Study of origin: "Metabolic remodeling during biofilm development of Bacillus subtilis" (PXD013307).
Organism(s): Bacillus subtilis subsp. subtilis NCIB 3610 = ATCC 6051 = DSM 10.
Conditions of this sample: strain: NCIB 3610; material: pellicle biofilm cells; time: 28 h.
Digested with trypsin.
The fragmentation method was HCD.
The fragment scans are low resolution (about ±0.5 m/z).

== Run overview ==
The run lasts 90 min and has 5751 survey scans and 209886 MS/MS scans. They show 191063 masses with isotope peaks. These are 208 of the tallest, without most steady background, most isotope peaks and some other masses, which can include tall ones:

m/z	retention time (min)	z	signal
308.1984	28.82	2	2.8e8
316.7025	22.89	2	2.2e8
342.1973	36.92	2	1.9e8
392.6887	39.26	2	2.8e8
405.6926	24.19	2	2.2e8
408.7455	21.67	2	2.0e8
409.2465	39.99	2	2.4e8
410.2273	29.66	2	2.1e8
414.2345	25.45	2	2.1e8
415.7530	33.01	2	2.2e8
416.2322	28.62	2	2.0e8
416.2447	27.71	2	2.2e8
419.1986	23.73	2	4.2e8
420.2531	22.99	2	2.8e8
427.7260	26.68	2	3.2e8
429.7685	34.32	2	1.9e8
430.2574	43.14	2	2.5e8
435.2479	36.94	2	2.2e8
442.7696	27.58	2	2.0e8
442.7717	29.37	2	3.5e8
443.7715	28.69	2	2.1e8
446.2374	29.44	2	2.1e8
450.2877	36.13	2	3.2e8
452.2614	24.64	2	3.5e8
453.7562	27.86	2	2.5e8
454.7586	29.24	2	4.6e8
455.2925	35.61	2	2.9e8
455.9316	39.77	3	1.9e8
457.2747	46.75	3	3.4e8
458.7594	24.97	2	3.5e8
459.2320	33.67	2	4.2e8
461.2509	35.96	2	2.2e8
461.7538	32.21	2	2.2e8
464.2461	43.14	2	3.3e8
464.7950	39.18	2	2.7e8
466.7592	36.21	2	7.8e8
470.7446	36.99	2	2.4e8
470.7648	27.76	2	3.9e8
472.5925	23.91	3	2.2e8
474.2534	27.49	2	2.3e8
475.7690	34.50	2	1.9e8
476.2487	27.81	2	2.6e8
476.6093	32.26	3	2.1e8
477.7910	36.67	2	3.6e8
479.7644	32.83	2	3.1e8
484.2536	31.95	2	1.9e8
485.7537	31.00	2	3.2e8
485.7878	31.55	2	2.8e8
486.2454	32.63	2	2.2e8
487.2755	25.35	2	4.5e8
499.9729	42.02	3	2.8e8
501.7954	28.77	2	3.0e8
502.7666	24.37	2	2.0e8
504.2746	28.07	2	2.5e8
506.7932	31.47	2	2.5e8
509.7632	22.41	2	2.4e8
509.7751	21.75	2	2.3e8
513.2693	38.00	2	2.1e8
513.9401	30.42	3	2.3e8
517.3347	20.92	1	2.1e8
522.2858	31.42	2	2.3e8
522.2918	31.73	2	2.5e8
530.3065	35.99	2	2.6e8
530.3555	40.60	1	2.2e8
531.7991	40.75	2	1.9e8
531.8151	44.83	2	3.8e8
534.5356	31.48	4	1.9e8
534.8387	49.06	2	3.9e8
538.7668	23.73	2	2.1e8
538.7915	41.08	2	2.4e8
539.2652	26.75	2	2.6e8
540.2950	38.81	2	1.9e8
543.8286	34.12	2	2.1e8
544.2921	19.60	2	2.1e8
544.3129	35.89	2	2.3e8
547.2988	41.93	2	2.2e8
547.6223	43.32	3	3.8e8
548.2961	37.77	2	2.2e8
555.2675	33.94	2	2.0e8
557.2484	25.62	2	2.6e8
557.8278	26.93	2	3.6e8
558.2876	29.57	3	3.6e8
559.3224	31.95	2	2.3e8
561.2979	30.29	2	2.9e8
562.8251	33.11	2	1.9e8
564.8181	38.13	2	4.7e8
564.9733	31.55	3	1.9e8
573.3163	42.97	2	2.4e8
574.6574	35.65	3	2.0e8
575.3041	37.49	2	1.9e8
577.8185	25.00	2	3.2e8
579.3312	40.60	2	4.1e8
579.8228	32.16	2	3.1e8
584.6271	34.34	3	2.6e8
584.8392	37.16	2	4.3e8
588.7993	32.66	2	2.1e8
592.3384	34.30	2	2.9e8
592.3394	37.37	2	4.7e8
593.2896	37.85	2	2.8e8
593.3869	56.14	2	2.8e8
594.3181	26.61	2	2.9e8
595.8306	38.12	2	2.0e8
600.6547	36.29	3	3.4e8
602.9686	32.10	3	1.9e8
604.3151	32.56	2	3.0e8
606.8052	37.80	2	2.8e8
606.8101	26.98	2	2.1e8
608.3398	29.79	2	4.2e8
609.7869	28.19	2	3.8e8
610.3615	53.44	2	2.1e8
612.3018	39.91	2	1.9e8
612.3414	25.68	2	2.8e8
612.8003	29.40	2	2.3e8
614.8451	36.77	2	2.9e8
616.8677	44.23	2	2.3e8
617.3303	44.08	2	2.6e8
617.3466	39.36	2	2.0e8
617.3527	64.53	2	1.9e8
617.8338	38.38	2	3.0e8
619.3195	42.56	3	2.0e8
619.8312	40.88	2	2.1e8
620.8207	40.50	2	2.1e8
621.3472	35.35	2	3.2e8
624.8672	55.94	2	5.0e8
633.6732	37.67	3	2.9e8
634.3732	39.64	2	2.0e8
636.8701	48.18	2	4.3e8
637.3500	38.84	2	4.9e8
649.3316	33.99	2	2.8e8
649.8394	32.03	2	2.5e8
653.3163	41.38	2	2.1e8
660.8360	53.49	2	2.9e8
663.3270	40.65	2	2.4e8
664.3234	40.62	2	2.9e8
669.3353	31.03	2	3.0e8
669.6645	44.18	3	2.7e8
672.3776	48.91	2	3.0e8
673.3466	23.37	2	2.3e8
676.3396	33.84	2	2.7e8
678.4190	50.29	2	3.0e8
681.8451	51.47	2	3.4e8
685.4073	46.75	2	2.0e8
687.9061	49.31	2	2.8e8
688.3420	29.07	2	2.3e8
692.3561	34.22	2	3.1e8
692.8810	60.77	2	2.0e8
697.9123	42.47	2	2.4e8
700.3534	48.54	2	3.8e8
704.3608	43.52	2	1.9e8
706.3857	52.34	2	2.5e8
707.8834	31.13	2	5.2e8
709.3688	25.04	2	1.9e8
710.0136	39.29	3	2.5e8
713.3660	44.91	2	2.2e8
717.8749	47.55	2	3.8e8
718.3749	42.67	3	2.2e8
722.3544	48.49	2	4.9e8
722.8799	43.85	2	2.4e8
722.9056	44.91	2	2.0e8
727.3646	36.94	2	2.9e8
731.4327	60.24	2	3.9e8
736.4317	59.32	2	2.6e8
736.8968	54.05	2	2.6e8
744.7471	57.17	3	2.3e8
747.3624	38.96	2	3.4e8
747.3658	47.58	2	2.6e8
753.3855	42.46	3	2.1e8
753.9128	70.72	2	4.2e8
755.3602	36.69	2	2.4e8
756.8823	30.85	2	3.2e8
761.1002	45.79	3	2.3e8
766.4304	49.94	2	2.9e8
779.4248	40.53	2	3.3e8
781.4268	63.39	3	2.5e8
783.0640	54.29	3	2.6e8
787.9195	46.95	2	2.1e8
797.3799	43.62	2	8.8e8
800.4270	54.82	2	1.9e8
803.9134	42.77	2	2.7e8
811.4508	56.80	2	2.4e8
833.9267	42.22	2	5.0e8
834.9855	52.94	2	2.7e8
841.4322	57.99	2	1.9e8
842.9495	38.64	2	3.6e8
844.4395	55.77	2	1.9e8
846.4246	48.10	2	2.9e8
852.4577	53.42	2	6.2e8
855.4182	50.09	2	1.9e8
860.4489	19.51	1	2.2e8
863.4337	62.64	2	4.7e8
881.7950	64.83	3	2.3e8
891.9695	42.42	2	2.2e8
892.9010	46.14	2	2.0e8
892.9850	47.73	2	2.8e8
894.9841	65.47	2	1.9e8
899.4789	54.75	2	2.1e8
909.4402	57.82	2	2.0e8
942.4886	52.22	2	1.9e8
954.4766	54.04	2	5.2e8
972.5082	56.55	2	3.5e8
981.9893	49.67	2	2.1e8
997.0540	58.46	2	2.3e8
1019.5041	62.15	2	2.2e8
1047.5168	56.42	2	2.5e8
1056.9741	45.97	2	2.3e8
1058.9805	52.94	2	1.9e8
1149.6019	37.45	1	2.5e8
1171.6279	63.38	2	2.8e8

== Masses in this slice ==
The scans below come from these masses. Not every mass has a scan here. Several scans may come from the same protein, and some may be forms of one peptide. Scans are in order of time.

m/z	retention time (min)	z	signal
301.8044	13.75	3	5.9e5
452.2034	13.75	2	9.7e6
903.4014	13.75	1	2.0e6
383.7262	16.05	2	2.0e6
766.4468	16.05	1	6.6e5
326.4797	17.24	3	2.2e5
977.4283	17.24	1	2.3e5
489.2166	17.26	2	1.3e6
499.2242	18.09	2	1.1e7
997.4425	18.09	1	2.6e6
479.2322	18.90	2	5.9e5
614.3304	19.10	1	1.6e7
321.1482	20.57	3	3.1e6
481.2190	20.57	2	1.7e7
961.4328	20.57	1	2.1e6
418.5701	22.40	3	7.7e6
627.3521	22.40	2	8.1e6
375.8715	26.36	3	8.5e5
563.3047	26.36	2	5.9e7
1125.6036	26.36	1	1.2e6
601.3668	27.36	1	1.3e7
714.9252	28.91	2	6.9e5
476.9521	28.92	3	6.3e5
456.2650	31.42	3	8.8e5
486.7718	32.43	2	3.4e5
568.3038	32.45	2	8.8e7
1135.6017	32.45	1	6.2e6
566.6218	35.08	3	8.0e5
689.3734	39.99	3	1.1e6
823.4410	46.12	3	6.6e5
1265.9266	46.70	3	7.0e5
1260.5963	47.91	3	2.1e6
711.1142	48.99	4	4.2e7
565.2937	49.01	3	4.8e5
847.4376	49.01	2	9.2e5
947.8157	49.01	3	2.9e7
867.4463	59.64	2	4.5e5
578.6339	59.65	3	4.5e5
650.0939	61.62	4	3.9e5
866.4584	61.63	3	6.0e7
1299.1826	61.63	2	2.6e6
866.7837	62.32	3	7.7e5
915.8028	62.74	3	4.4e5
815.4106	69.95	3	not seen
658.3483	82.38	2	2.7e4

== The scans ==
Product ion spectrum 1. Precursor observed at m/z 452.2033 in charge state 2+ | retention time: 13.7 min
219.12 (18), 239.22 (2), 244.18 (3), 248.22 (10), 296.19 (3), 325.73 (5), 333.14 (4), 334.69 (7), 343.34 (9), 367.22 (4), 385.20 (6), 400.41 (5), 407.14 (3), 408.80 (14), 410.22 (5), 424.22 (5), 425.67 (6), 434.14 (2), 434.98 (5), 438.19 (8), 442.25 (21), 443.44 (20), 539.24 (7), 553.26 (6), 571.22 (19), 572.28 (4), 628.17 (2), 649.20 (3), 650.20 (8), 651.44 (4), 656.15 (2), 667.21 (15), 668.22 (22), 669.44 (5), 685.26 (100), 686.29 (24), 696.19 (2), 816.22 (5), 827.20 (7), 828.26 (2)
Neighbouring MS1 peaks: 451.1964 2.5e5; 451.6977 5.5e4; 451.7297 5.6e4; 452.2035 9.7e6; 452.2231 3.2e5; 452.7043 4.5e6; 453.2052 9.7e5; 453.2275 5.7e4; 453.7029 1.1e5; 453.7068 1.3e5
Labelled peaks: {"219.12": "b2", "248.22": "y2", "333.14": "b3", "343.34": "y6^2+", "367.22": "y3-H2O", "385.20": "y3", "408.80": "y7^2+", "424.22": "y4-H2O", "434.14": "a4", "442.25": "y4", "553.26": "y5-H2O", "571.22": "y5", "572.28": "y5 iso1", "656.15": "b6", "667.21": "y6-H2O", "668.22": "y6-NH3", "685.26": "y6", "686.29": "y6 iso1", "816.22": "y7"}
Candidates, best first:
  SMNEGHTK (0.99)

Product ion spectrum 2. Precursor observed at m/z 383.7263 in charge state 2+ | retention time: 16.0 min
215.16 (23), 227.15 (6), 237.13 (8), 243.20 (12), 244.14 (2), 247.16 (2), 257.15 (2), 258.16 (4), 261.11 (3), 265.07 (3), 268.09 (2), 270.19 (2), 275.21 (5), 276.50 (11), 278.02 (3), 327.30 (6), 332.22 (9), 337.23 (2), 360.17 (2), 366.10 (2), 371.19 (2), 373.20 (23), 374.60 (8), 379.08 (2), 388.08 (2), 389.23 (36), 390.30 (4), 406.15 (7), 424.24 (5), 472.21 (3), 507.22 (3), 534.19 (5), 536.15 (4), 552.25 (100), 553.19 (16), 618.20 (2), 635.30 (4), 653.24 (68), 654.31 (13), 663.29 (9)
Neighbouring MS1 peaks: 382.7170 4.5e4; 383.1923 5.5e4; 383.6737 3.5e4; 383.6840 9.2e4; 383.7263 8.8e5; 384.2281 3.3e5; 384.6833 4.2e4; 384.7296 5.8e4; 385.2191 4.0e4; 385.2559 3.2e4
Labelled peaks: {"215.16": "b2", "257.15": "y2-H2O", "258.16": "y2-NH3", "275.21": "y2", "276.50": "y5^2+", "327.30": "y6^2+", "332.22": "y3", "360.17": "b3-H2O", "371.19": "y4-H2O", "374.60": "parent-H2O^2+", "389.23": "y4", "390.30": "y4 iso1", "552.25": "y5", "553.19": "y5 iso1", "635.30": "y6-H2O", "653.24": "y6", "654.31": "y6 iso1"}
Candidates, best first:
  LTYGGKK (0.99)

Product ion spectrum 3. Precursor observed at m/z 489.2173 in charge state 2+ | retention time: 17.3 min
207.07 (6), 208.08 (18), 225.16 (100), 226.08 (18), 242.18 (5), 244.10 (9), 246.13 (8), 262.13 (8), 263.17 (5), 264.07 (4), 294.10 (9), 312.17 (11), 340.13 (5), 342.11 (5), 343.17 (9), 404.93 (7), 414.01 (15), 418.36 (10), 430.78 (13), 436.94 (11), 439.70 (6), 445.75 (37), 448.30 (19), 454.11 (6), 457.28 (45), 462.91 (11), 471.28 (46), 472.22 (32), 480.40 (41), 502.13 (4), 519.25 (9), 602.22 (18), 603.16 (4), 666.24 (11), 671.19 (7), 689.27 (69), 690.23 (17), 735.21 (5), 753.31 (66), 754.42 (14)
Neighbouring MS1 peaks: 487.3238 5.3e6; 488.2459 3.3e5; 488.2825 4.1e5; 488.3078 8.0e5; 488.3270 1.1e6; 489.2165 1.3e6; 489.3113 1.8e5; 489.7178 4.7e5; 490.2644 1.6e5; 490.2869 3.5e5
Labelled peaks: {"207.07": "b2-H2O", "208.08": "b2-NH3", "225.16": "b2", "294.10": "b3-H2O", "312.17": "b3", "343.17": "y2-H2O", "418.36": "y3", "445.75": "y7^2+", "480.40": "parent-H2O^2+", "519.25": "y4", "666.24": "y5", "753.31": "y6", "754.42": "y6 iso1"}
Candidates, best first:
  SHSM(+15.99)TGWR (0.99)

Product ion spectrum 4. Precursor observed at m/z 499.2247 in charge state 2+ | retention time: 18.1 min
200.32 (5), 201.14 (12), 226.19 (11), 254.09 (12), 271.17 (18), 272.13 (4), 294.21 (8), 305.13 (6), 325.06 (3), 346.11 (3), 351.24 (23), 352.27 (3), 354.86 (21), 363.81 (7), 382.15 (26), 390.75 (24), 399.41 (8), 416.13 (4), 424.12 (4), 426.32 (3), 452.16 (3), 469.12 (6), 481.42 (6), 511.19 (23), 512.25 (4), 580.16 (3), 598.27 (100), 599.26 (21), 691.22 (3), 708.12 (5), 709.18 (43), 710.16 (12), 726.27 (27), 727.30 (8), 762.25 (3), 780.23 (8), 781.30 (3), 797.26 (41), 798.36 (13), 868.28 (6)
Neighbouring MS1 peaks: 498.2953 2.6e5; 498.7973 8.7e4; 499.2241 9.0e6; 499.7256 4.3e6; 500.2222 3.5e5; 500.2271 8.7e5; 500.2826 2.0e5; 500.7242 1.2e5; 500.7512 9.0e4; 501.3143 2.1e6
Labelled peaks: {"201.14": "b2", "254.09": "b3-H2O", "272.13": "b3", "294.21": "y2", "351.24": "y3", "352.27": "y3 iso1", "354.86": "y6-H2O^2+", "363.81": "y6^2+", "382.15": "b4-H2O", "399.41": "y7^2+", "469.12": "b5-H2O", "511.19": "y4", "512.25": "y4 iso1", "580.16": "y5-H2O", "598.27": "y5", "599.26": "y5 iso1", "709.18": "y6-NH3", "710.16": "y6-NH3 iso1", "726.27": "y6", "727.30": "y6 iso1", "780.23": "y7-NH3", "781.30": "y7-NH3 iso1", "797.26": "y7", "798.36": "y7 iso1", "868.28": "y8"}
Candidates, best first:
  EAAQSC(+57.02)GFK (0.99)

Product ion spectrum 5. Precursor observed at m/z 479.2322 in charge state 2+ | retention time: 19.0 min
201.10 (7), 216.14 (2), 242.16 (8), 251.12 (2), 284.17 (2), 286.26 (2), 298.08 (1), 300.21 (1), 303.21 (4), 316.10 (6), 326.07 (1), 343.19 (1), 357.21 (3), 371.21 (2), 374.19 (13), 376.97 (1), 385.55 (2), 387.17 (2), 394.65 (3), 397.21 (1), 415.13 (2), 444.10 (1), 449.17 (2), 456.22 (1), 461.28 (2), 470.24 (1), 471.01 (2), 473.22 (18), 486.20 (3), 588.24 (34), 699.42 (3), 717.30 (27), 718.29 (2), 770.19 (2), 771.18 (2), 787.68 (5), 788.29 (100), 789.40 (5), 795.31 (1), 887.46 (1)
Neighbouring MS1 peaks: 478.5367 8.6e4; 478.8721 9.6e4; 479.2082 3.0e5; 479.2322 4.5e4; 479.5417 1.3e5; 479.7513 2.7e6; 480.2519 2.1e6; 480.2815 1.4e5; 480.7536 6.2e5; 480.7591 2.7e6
Labelled peaks: -
Candidates, best first: unidentified

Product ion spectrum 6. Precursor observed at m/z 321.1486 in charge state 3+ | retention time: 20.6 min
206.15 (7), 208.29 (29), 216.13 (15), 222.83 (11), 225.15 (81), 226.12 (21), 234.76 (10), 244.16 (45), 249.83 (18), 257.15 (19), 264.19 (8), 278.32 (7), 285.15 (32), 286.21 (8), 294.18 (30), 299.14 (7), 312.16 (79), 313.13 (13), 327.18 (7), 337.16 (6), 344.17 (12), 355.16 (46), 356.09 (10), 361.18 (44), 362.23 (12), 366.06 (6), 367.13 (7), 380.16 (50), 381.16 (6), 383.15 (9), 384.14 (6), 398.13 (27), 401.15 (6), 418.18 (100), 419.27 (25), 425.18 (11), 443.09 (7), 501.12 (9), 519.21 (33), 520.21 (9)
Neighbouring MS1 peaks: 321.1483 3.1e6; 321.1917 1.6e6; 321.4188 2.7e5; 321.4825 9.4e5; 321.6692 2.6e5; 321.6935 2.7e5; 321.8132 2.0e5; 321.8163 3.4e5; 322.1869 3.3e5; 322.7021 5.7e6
Relative to scan 3, this peptide measures about 16.00 Da lighter. Recurring here: that scan's b2, b3, y3 and y4.
Labelled peaks: {"225.15": "b2", "312.16": "b3", "344.17": "y2-NH3", "361.18": "y2", "362.23": "y2 iso1", "401.15": "y3-NH3", "418.18": "y3", "419.27": "y3 iso1", "425.18": "b4-H2O", "443.09": "b4", "519.21": "y4", "520.21": "y4 iso1"}
Candidates, best first:
  SHSMTGWR (0.99)

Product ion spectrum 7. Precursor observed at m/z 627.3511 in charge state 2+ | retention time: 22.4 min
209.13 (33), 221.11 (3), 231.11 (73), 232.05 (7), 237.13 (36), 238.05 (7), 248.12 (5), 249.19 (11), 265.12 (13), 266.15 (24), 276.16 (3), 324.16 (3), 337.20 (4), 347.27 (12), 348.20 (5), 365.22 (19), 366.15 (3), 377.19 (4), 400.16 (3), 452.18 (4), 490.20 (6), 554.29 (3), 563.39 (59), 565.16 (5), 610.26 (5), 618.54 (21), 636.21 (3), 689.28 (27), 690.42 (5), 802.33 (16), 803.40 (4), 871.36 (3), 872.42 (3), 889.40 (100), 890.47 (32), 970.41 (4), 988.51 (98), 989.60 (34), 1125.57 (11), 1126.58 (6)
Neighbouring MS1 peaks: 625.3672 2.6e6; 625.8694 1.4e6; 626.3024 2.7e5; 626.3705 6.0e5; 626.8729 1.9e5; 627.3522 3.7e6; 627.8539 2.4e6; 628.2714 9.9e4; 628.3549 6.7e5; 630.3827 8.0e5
Labelled peaks: {"248.12": "b2-H2O", "249.19": "b2-NH3", "266.15": "b2", "337.20": "a3", "347.27": "b3-H2O", "365.22": "b3", "366.15": "b3 iso1", "377.19": "y3", "452.18": "b4", "490.20": "y4", "554.29": "y10-H2O^2+", "563.39": "y10^2+", "565.16": "b5", "618.54": "parent-H2O^2+", "636.21": "b6", "689.28": "y6", "690.42": "y6 iso1", "802.33": "y7", "803.40": "y7 iso1", "871.36": "y8-H2O", "872.42": "y8-NH3", "889.40": "y8", "890.47": "y8 iso1", "970.41": "y9-H2O", "988.51": "y9", "989.60": "y9 iso1", "1125.57": "y10", "1126.58": "y10 iso1"}
Candidates, best first:
  KHVSIAQLSDR (0.99)

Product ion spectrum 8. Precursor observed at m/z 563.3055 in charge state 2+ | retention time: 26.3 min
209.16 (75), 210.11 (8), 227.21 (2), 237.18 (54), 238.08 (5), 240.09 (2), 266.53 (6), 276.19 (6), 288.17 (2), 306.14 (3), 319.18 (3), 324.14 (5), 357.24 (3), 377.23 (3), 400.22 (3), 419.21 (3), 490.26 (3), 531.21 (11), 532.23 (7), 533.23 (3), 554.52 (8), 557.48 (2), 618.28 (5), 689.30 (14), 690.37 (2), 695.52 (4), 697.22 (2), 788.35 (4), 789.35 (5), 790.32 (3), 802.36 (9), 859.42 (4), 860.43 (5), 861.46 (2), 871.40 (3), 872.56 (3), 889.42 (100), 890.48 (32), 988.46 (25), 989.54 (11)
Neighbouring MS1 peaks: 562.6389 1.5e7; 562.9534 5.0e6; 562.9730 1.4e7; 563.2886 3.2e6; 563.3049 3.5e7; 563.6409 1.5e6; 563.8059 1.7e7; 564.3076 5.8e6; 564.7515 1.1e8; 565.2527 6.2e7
Against scan 7, this peptide measures about 128.09 Da lighter. Shared peaks include scan 7's y3, y6, y7, y8 and y9. Moved by the same mass: that scan's b3 to 237.18 (b2 here), b4 to 324.14 (b3 here).
Labelled peaks: {"209.16": "a2", "237.18": "b2", "306.14": "b3-H2O", "324.14": "b3", "377.23": "y3", "419.21": "b4-H2O", "689.30": "y6", "690.37": "y6 iso1", "802.36": "y7", "871.40": "y8-H2O", "889.42": "y8", "890.48": "y8 iso1", "988.46": "y9", "989.54": "y9 iso1"}
Candidates, best first:
  HVSIAQLSDR (0.99)

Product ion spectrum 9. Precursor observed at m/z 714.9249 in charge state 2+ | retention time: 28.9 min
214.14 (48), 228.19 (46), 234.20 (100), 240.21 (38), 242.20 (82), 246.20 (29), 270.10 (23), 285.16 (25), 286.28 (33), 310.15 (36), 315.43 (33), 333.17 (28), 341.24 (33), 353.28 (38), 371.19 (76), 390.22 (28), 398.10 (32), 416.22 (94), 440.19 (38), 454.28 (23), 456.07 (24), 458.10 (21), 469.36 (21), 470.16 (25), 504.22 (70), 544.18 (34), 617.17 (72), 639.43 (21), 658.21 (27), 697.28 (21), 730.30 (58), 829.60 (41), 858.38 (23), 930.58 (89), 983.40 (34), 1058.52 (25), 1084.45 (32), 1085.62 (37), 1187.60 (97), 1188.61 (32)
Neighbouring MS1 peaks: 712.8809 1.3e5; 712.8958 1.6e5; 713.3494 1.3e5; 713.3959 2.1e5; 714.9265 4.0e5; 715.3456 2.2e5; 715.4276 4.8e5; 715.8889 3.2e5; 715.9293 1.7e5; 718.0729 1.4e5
Labelled peaks: {"214.14": "a2", "234.20": "y2", "242.20": "b2", "333.17": "y3", "353.28": "b3-H2O", "371.19": "b3", "390.22": "y4", "504.22": "y5", "617.17": "y6", "658.21": "y12^2+", "730.30": "y7", "829.60": "y8", "930.58": "y9", "1058.52": "y10", "1187.60": "y11", "1188.61": "y11 iso1"}
Candidates, best first:
  LKEQTVIINGVSK (0.99)

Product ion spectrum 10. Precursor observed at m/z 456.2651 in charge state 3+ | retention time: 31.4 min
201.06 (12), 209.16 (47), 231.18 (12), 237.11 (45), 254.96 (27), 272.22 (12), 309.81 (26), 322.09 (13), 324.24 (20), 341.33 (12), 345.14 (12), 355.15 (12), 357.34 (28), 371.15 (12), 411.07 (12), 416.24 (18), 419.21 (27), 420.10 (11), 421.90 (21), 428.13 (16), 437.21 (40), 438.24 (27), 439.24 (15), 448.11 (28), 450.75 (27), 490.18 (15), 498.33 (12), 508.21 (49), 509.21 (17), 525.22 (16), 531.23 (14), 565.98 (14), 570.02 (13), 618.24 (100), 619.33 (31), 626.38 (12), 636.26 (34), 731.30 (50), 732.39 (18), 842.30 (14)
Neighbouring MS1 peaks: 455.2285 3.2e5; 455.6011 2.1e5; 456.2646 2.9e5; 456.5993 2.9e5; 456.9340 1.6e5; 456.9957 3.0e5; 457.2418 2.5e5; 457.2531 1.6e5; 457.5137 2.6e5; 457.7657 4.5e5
Relative to scan 8, this peptide measures about 241.18 Da heavier. The peaks in common include that scan's b2 and b3. Moved by the same mass: that scan's y3 to 618.24 (y5 here).
Labelled peaks: {"209.16": "a2", "237.11": "b2", "309.81": "y5^2+ or b6-H2O^2+", "324.24": "b3", "357.34": "y6-H2O^2+", "416.24": "y3", "419.21": "b4-H2O or b8^2+", "437.21": "b4", "490.18": "b5-H2O", "508.21": "b5", "509.21": "b5 iso1", "531.23": "y4", "565.98": "y10^2+", "618.24": "y5", "619.33": "y5 iso1", "636.26": "b6", "731.30": "y6", "732.39": "y6 iso1"}
Candidates, best first:
  HVSIAQLSDRLK (0.99)

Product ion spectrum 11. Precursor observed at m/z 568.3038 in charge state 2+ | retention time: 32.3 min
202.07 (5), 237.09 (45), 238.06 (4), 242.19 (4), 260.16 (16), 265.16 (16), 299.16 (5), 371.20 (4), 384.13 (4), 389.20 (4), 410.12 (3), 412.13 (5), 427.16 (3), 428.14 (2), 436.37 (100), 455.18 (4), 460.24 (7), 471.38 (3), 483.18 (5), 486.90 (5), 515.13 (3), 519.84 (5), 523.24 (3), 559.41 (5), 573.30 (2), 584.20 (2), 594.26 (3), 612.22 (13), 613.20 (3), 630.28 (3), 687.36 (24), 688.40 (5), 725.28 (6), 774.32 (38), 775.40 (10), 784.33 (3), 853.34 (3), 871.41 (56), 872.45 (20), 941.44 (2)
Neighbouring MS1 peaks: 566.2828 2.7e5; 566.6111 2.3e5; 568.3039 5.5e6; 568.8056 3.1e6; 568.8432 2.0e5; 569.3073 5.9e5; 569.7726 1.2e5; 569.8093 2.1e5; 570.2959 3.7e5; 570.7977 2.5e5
Labelled peaks: {"237.09": "a2", "242.19": "y2-H2O", "260.16": "y2", "265.16": "b2", "371.20": "y3-H2O", "389.20": "y3", "436.37": "y9^2+", "460.24": "y4", "486.90": "y10^2+", "559.41": "parent-H2O^2+", "573.30": "y5", "612.22": "y6-H2O", "613.20": "y6-H2O iso1", "630.28": "y6", "687.36": "y7", "688.40": "y7 iso1", "774.32": "y8", "775.40": "y8 iso1", "871.41": "y9", "872.45": "y9 iso1"}
Candidates, best first:
  YTPSGGLAELK (0.99)

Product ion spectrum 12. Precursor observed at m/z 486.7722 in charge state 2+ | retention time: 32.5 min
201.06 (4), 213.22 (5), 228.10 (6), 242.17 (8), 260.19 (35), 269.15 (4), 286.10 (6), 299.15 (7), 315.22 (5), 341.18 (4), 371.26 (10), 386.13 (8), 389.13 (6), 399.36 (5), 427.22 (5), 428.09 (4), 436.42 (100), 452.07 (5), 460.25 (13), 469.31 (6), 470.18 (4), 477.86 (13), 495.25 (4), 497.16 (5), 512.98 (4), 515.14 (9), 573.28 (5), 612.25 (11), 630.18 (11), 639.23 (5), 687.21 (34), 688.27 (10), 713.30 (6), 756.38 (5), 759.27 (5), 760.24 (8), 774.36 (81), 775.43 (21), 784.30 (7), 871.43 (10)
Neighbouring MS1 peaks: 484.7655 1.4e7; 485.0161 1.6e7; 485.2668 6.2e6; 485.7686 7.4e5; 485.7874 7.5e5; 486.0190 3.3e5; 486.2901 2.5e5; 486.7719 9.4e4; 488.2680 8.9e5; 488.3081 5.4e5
Against scan 11, this peptide measures about 163.06 Da lighter. The two peak together, so the shorter may have broken off the longer in the ion source. Recurring here: scan 11's y3, y4, y5, y6, y7, y8, y9 and y9^2+.
Labelled peaks: {"242.17": "y2-H2O", "260.19": "y2", "286.10": "b3", "371.26": "y3-H2O", "389.13": "y3", "436.42": "y9^2+", "460.25": "y4", "477.86": "parent-H2O^2+", "495.25": "b6-H2O", "573.28": "y5", "612.25": "y6-H2O", "630.18": "y6", "687.21": "y7", "688.27": "y7 iso1", "713.30": "b8", "756.38": "y8-H2O", "774.36": "y8", "775.43": "y8 iso1", "871.43": "y9"}
Candidates, best first:
  TPSGGLAELK (0.99)

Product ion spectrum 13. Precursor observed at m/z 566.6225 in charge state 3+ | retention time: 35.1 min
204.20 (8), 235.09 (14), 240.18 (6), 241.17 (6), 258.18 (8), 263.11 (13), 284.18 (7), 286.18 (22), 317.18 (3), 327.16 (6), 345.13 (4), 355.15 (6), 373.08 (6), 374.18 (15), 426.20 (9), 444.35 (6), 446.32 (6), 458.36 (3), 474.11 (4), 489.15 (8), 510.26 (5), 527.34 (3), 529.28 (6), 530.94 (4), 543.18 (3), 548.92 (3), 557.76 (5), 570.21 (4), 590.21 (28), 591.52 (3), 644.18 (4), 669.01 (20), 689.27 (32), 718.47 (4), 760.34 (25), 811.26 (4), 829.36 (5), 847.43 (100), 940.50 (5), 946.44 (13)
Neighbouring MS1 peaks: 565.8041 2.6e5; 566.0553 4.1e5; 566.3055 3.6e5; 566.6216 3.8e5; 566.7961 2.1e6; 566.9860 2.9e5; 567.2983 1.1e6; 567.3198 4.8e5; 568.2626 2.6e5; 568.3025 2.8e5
Labelled peaks: {"235.09": "a2", "263.11": "b2", "444.35": "b8^2+", "527.34": "y8^2+", "570.21": "y4", "669.01": "y11^2+", "689.27": "b12-H2O^2+ or b12-NH3^2+", "718.47": "y12^2+", "811.26": "y6", "940.50": "y7"}
Candidates, best first:
  VYVPGEIEQLHEER (0.99)

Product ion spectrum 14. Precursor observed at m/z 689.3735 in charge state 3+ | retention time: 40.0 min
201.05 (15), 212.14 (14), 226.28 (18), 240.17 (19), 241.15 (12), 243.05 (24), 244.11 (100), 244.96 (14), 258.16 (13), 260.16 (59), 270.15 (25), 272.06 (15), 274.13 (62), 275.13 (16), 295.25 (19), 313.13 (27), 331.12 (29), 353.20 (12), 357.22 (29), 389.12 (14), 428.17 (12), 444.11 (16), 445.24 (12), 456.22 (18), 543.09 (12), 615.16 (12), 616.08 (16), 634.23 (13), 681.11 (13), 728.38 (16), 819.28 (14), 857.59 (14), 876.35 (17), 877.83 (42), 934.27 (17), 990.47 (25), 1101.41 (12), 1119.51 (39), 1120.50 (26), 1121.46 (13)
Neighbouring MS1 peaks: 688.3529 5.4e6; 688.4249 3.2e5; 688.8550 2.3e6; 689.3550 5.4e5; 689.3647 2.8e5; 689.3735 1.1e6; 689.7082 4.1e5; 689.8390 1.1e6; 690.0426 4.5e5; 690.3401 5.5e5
Labelled peaks: {"244.11": "y2", "313.13": "b3", "331.12": "y3", "353.20": "y6^2+", "428.17": "y4-NH3", "819.28": "y7", "877.83": "y16^2+", "934.27": "y8 or y17^2+"}
Candidates, best first:
  AKLPNATHISVDNFLNSPK (0.90)

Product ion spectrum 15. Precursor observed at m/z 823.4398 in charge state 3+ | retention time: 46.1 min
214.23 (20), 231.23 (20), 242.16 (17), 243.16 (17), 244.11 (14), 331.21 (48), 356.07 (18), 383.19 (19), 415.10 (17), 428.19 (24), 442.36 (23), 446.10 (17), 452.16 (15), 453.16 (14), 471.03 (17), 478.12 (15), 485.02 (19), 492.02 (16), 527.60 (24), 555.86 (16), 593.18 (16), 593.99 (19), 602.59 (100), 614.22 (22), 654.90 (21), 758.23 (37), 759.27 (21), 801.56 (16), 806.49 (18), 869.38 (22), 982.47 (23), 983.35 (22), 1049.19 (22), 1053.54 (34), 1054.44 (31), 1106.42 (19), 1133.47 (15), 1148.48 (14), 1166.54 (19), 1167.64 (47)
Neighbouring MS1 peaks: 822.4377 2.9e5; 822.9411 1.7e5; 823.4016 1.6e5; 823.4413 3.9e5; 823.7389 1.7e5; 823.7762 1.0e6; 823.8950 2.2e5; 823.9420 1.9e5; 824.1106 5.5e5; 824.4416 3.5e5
Labelled peaks: {"214.23": "b4^2+", "442.36": "b7^2+", "492.02": "b8^2+", "593.18": "y12-H2O^2+", "602.59": "y12^2+", "614.22": "y5", "758.23": "y7", "759.27": "y7 iso1", "982.47": "b8", "1053.54": "b9", "1106.42": "y11", "1133.47": "y21-H2O^2+", "1148.48": "b10-H2O", "1166.54": "b10"}
Candidates, best first:
  ALLEEEK(+70.04)VAIVPGSGFGSPENVR (0.85)
  something unlisted (0.15)

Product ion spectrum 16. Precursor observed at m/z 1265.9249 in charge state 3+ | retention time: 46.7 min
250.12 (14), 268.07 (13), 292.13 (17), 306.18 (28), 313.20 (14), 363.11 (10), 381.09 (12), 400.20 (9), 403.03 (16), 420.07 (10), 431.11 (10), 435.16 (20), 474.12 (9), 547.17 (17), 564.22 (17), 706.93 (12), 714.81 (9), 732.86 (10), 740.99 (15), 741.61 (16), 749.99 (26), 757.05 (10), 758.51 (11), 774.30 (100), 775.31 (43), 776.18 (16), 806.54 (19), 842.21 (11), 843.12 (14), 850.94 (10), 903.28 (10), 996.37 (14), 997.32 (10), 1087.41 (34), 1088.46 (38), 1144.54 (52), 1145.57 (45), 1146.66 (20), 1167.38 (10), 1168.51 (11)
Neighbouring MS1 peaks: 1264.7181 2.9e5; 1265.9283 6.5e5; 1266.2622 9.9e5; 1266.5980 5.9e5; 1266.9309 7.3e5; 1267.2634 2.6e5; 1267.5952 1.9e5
Labelled peaks: {"292.13": "a3", "306.18": "y2", "435.16": "y3", "547.17": "b5", "564.22": "y4", "774.30": "y6", "775.31": "y6 iso1", "850.94": "b17^2+", "903.28": "y7", "996.37": "b19^2+", "1087.41": "y9", "1144.54": "y10", "1145.57": "y10 iso1"}
Candidates, best first:
  AM(+15.99)TNLASHSTSNPTSIAQYGAIAAYNGPSEPLEEMR (0.90)

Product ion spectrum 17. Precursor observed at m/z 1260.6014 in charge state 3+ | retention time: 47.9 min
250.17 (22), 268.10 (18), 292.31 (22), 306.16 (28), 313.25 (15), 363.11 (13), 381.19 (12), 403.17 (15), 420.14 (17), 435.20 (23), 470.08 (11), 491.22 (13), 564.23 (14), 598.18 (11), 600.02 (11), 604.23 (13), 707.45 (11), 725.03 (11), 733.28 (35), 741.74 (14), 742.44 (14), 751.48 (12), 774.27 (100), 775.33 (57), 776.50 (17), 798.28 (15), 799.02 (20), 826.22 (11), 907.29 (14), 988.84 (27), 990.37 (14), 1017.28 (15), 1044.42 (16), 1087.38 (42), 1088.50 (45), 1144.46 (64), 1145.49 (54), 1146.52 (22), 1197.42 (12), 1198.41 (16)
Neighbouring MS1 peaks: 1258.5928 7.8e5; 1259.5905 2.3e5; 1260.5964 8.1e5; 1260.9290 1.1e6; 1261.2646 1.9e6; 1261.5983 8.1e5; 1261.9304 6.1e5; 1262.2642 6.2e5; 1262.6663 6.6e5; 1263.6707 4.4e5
Relative to scan 16, the neutral mass is about 15.97 Da lighter. The peaks in common include scan 16's y2, y3, y4, y6, y9 and y10. Moved by the same mass, divided by the ion's charge: scan 16's b19^2+ to 988.84.
Labelled peaks: {"306.16": "y2", "435.20": "y3", "564.23": "y4", "707.45": "b14^2+", "774.27": "y6", "775.33": "y6 iso1", "798.28": "a8 or b16-H2O^2+", "826.22": "b8", "907.29": "b18^2+", "988.84": "b19^2+", "990.37": "y8", "1017.28": "b20^2+", "1087.38": "y9", "1144.46": "y10", "1145.49": "y10 iso1", "1197.42": "b12-H2O", "1198.41": "b12-NH3"}
Candidates, best first:
  AMTNLASHSTSNPTSIAQYGAIAAYNGPSEPLEEMR (0.90)

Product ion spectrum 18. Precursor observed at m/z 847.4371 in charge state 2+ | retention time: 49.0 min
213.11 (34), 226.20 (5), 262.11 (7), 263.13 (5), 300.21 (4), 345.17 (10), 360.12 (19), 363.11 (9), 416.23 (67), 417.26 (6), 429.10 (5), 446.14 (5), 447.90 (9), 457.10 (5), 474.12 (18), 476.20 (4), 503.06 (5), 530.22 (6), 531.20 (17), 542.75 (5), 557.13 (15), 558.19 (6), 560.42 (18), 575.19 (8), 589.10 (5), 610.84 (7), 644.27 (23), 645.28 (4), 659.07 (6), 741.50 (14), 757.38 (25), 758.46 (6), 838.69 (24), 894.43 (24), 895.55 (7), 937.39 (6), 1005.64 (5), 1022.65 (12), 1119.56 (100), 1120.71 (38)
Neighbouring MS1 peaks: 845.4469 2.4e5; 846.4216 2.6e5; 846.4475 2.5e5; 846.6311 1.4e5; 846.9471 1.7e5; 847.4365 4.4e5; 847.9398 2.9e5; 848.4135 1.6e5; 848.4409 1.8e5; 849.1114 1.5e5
Labelled peaks: {"213.11": "b2", "345.17": "y3", "360.12": "b3", "416.23": "y4", "417.26": "y4 iso1", "446.14": "a4", "447.90": "y8^2+", "457.10": "b4-NH3", "474.12": "b4", "531.20": "y5", "557.13": "b5-H2O", "560.42": "y10^2+", "575.19": "b5", "610.84": "y11^2+", "644.27": "y6", "645.28": "y6 iso1", "741.50": "y13^2+", "757.38": "y7", "758.46": "y7 iso1", "838.69": "parent-H2O^2+", "894.43": "y8", "895.55": "y8 iso1", "937.39": "b8", "1022.65": "y9", "1119.56": "y10", "1120.71": "y10 iso1"}
Candidates, best first:
  PDFNTPQHIIDAAVR (0.99)

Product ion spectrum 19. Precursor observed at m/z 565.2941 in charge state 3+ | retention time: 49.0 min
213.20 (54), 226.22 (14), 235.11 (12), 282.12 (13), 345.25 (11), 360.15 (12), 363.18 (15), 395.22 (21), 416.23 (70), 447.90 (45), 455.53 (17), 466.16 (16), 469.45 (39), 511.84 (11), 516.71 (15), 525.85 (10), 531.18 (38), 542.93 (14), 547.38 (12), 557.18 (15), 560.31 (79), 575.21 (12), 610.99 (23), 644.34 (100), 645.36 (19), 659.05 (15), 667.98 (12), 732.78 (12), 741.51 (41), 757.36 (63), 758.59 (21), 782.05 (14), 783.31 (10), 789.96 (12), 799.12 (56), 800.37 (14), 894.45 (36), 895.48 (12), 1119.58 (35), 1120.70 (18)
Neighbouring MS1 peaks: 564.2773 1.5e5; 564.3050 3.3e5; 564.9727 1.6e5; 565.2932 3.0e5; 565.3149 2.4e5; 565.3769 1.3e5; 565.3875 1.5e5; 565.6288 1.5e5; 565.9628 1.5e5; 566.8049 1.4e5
The same neutral mass as scan 18, in a different charge state and at about the same time. The peaks in common include that scan's y6, y7, y8, y8^2+, y10, y10^2+, y11^2+ and y13^2+.
Labelled peaks: {"213.20": "b2", "345.25": "y3", "360.15": "b3", "416.23": "y4", "447.90": "y8^2+", "469.45": "b8^2+", "511.84": "y9^2+", "516.71": "b9-H2O^2+", "525.85": "b9^2+", "531.18": "y5", "557.18": "b5-H2O", "560.31": "y10^2+", "575.21": "b5", "610.99": "y11^2+", "644.34": "y6", "645.36": "y6 iso1", "659.05": "y12-H2O^2+", "667.98": "y12^2+", "741.51": "y13^2+", "757.36": "y7", "783.31": "b7-NH3", "789.96": "y14-H2O^2+", "799.12": "y14^2+", "894.45": "y8", "895.48": "y8 iso1", "1119.58": "y10", "1120.70": "y10 iso1"}
Candidates, best first:
  PDFNTPQHIIDAAVR (0.99)

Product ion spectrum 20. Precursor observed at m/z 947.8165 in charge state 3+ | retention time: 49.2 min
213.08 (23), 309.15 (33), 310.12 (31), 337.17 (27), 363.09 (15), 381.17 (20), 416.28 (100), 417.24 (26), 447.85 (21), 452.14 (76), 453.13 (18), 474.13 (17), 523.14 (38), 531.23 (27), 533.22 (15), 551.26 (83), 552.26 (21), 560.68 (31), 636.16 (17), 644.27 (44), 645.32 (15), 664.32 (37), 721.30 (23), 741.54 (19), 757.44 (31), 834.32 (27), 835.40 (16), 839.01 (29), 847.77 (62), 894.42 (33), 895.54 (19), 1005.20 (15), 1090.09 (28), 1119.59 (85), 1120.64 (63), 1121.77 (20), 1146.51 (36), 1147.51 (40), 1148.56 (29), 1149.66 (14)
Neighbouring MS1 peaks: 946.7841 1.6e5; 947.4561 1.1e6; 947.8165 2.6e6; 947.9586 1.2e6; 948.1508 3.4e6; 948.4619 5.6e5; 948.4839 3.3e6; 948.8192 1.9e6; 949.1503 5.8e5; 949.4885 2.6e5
Compared with scan 19, this peptide measures about 1147.57 Da heavier. The two peak together, so the shorter may have broken off the longer in the ion source. Shared peaks include scan 19's y4, y5, y6, y7, y8, y8^2+, y10 and y13^2+.
Labelled peaks: {"309.15": "a4", "337.17": "b4", "416.28": "y4", "417.24": "y4 iso1", "447.85": "y8^2+", "452.14": "b5", "453.13": "b5 iso1", "531.23": "y5", "533.22": "b6-H2O or y14^3+", "551.26": "b6", "552.26": "b6 iso1", "644.27": "y6", "645.32": "y6 iso1", "664.32": "b7", "721.30": "b8", "741.54": "y13^2+", "757.44": "y7", "834.32": "b9", "835.40": "b9 iso1", "847.77": "y15^2+", "894.42": "y8", "895.54": "y8 iso1", "1119.59": "y10", "1120.64": "y10 iso1", "1146.51": "y22^2+"}
Candidates, best first:
  AAGHDVIGLGAGEPDFNTPQHIIDAAVR (0.99)

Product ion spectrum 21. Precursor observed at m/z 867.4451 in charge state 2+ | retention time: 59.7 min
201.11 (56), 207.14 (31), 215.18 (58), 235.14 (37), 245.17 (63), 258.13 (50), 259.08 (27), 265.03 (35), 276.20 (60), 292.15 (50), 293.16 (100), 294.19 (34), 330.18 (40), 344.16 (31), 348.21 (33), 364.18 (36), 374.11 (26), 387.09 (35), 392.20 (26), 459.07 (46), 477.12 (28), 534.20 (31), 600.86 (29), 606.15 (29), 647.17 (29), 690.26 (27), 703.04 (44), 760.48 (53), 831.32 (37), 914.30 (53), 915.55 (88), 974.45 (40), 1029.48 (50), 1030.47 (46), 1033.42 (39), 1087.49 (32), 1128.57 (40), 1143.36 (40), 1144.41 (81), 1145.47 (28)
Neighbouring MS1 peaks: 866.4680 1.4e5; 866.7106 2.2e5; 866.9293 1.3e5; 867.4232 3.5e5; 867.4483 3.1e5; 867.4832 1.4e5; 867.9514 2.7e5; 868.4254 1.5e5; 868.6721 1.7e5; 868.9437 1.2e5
Labelled peaks: {"215.18": "b2", "276.20": "y2", "330.18": "b3", "459.07": "b4", "534.20": "y4", "600.86": "b10^2+", "606.15": "b5", "647.17": "y5", "703.04": "y11^2+", "760.48": "y6", "831.32": "y7", "974.45": "b8", "1029.48": "y8", "1087.49": "b9", "1128.57": "y9"}
Candidates, best first:
  DVDEFVK(+70.04)ALLEEEK (0.85)
  something unlisted (0.15)

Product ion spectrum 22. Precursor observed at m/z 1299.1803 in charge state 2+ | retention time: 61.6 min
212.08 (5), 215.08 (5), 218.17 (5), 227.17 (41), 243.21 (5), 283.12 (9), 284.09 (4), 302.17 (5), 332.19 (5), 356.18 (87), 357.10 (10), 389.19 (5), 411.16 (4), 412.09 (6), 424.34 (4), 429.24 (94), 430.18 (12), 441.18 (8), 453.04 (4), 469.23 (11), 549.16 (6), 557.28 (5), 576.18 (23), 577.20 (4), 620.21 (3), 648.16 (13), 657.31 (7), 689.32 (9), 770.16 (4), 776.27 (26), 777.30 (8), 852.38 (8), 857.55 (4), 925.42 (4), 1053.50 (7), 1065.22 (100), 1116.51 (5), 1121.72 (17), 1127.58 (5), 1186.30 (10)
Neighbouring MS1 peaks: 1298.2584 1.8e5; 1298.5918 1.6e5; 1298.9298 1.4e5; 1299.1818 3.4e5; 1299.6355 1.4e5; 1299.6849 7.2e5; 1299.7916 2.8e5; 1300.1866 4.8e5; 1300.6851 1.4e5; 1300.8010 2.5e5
Labelled peaks: {"218.17": "y2", "227.17": "b2", "332.19": "y3", "356.18": "b3", "357.10": "b3 iso1", "411.16": "y4-H2O", "412.09": "y4-NH3", "429.24": "y4", "430.18": "y4 iso1", "441.18": "a4", "469.23": "b4", "576.18": "y5", "577.20": "y5 iso1", "689.32": "y6", "852.38": "y7", "857.55": "b8", "1053.50": "y9-NH3", "1065.22": "y19^2+", "1116.51": "b10", "1121.72": "y20^2+", "1127.58": "y10", "1186.30": "y21^2+"}
Candidates, best first:
  LIEIPGFSC(+57.02)VKPEGAFYLFPNAK (0.99)

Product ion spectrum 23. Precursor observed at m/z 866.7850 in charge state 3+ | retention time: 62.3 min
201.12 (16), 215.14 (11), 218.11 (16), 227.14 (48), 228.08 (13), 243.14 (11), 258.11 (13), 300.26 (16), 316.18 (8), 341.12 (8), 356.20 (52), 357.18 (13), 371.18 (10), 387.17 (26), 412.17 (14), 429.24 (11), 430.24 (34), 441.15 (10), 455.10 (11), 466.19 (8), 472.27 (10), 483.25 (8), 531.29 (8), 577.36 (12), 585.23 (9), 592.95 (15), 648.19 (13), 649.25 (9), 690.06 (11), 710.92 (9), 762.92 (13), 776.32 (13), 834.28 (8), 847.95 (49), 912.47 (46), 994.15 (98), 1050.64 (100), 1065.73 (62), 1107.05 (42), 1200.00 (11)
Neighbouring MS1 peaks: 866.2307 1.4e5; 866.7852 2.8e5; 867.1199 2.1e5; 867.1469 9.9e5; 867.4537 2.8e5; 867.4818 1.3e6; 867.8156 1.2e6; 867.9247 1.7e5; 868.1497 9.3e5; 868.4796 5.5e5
Relative to scan 22, this peptide measures about 0.99 Da heavier. Shared peaks include that scan's b2, b3 and y2.
Labelled peaks: {"201.12": "y2-NH3", "218.11": "y2", "227.14": "b2", "316.18": "y3-NH3", "356.20": "b3", "357.18": "b3 iso1", "412.17": "y4-H2O", "429.24": "b8^2+", "430.24": "y4", "577.36": "y5", "710.92": "y19^3+", "1065.73": "y19^2+"}
Candidates, best first:
  LIEIPGFSC(+57.02)VKPEGAFYLFPN(+0.98)AK (0.85)
  something unlisted (0.15)

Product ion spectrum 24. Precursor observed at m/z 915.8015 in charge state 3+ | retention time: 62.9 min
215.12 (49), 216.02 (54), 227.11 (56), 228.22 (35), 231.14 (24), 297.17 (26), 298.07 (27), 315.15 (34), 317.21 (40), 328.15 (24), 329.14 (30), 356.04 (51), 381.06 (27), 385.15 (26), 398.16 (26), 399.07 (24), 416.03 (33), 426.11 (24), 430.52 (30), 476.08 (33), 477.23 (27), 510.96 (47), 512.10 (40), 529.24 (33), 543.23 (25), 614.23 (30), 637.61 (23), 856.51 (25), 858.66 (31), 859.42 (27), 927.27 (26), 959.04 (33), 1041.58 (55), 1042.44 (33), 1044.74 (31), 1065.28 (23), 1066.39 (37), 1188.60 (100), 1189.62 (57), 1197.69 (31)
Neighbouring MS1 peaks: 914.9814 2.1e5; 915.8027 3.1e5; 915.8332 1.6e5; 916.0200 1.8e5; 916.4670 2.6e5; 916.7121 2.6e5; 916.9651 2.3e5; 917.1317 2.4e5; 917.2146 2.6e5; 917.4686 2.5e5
Labelled peaks: -
Candidates, best first: none found

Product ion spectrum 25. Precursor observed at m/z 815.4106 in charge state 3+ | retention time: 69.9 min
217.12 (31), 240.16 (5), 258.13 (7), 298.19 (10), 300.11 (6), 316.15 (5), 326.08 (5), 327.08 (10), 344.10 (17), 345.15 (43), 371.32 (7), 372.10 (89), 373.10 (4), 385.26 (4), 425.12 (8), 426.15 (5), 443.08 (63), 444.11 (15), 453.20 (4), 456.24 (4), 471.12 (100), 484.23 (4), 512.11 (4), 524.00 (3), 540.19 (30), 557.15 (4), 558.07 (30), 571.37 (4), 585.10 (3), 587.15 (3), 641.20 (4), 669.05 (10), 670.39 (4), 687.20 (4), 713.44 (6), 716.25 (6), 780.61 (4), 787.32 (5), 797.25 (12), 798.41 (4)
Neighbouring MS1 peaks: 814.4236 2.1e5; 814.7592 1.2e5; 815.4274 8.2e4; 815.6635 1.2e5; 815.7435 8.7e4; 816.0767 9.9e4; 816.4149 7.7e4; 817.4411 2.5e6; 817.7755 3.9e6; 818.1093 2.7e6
Labelled peaks: -
Candidates, best first: unidentified

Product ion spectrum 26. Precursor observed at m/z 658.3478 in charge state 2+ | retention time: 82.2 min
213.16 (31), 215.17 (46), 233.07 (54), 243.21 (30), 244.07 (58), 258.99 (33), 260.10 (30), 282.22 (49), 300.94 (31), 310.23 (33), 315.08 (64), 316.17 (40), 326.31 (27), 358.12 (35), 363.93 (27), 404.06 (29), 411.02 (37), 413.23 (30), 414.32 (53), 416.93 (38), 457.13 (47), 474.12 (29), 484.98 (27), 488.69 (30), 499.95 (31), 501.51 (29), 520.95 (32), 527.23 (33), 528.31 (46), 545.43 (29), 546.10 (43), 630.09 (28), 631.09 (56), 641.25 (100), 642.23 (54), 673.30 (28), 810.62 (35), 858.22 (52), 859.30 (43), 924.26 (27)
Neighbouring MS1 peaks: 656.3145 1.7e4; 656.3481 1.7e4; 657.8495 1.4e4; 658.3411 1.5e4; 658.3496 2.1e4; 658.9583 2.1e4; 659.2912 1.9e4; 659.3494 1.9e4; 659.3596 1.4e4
Labelled peaks: {"215.17": "b2", "244.07": "a3", "310.23": "y2", "457.13": "y3", "528.31": "y4", "545.43": "b5"}
Candidates, best first:
  LTGIC(+57.02)RSAFYK (0.30)
  something unlisted (0.70)

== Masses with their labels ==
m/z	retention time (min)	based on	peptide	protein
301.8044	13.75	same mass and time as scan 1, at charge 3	SMNEGHTK	aspB
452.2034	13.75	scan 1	SMNEGHTK	aspB
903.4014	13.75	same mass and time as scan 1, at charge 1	SMNEGHTK	aspB
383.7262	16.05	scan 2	LTYGGKK	aspB
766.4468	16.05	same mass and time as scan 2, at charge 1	LTYGGKK	aspB
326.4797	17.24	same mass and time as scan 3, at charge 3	SHSM(+15.99)TGWR	aspB (or a close relative)
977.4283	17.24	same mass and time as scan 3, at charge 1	SHSM(+15.99)TGWR	aspB (or a close relative)
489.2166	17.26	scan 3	SHSM(+15.99)TGWR	aspB (or a close relative)
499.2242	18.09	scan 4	EAAQSC(+57.02)GFK	aspB
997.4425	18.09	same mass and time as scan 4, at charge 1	EAAQSC(+57.02)GFK	aspB
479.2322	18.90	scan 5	unknown	-
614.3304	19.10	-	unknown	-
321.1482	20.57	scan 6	SHSMTGWR	aspB (or a close relative)
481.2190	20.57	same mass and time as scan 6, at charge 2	SHSMTGWR	aspB (or a close relative)
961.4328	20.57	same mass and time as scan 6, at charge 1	SHSMTGWR	aspB (or a close relative)
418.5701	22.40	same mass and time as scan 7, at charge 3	KHVSIAQLSDR	aspB
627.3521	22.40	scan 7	KHVSIAQLSDR	aspB
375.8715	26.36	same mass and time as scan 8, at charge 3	HVSIAQLSDR	aspB
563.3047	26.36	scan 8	HVSIAQLSDR	aspB
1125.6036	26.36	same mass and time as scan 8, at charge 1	HVSIAQLSDR	aspB
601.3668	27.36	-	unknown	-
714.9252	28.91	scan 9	LKEQTVIINGVSK	aspB
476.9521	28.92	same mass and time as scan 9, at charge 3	LKEQTVIINGVSK	aspB
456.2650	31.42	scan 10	HVSIAQLSDRLK	aspB
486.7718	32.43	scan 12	TPSGGLAELK	aspB
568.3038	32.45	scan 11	YTPSGGLAELK	aspB
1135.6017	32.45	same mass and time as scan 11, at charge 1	YTPSGGLAELK	aspB
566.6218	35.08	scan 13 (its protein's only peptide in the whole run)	VYVPGEIEQLHEER	yjmC (rests on one peptide)
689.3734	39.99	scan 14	AKLPNATHISVDNFLNSPK	mtlA
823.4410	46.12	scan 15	ALLEEEK(+70.04)VAIVPGSGFGSPENVR	aspB
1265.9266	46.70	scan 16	AM(+15.99)TNLASHSTSNPTSIAQYGAIAAYNGPSEPLEEMR	aspB
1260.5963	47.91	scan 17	AMTNLASHSTSNPTSIAQYGAIAAYNGPSEPLEEMR	aspB
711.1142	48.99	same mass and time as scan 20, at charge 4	AAGHDVIGLGAGEPDFNTPQHIIDAAVR	aspB
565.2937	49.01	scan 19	PDFNTPQHIIDAAVR	aspB
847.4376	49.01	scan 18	PDFNTPQHIIDAAVR	aspB
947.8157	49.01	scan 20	AAGHDVIGLGAGEPDFNTPQHIIDAAVR	aspB
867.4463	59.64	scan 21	DVDEFVK(+70.04)ALLEEEK	aspB
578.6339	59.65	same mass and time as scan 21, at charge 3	DVDEFVK(+70.04)ALLEEEK	aspB
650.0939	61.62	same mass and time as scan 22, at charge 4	LIEIPGFSC(+57.02)VKPEGAFYLFPNAK	aspB
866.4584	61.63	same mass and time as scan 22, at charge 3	LIEIPGFSC(+57.02)VKPEGAFYLFPNAK	aspB
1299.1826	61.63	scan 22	LIEIPGFSC(+57.02)VKPEGAFYLFPNAK	aspB
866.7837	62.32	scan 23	LIEIPGFSC(+57.02)VKPEGAFYLFPN(+0.98)AK	aspB
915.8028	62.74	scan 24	unknown	-
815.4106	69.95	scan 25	unknown	-
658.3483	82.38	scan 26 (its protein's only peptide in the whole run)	LTGIC(+57.02)RSAFYK (only a guess)	Uncharacterized protein yugM (A0AAP1H7E3), if the peptide is right (rests on one peptide)

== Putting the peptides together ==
- Scans 1, 2, 3, 4, 6, 7, 8, 9, 10, 11, 12, 15, 16, 17, 18, 19, 20, 21, 22 and 23: 16 peptides of Aspartate aminotransferase (aspB, P53001). These scans cover residues 27-73, 208-245, 258-293 and 307-368 of its 393 residues. 1 of the peptides could also come from a close relative.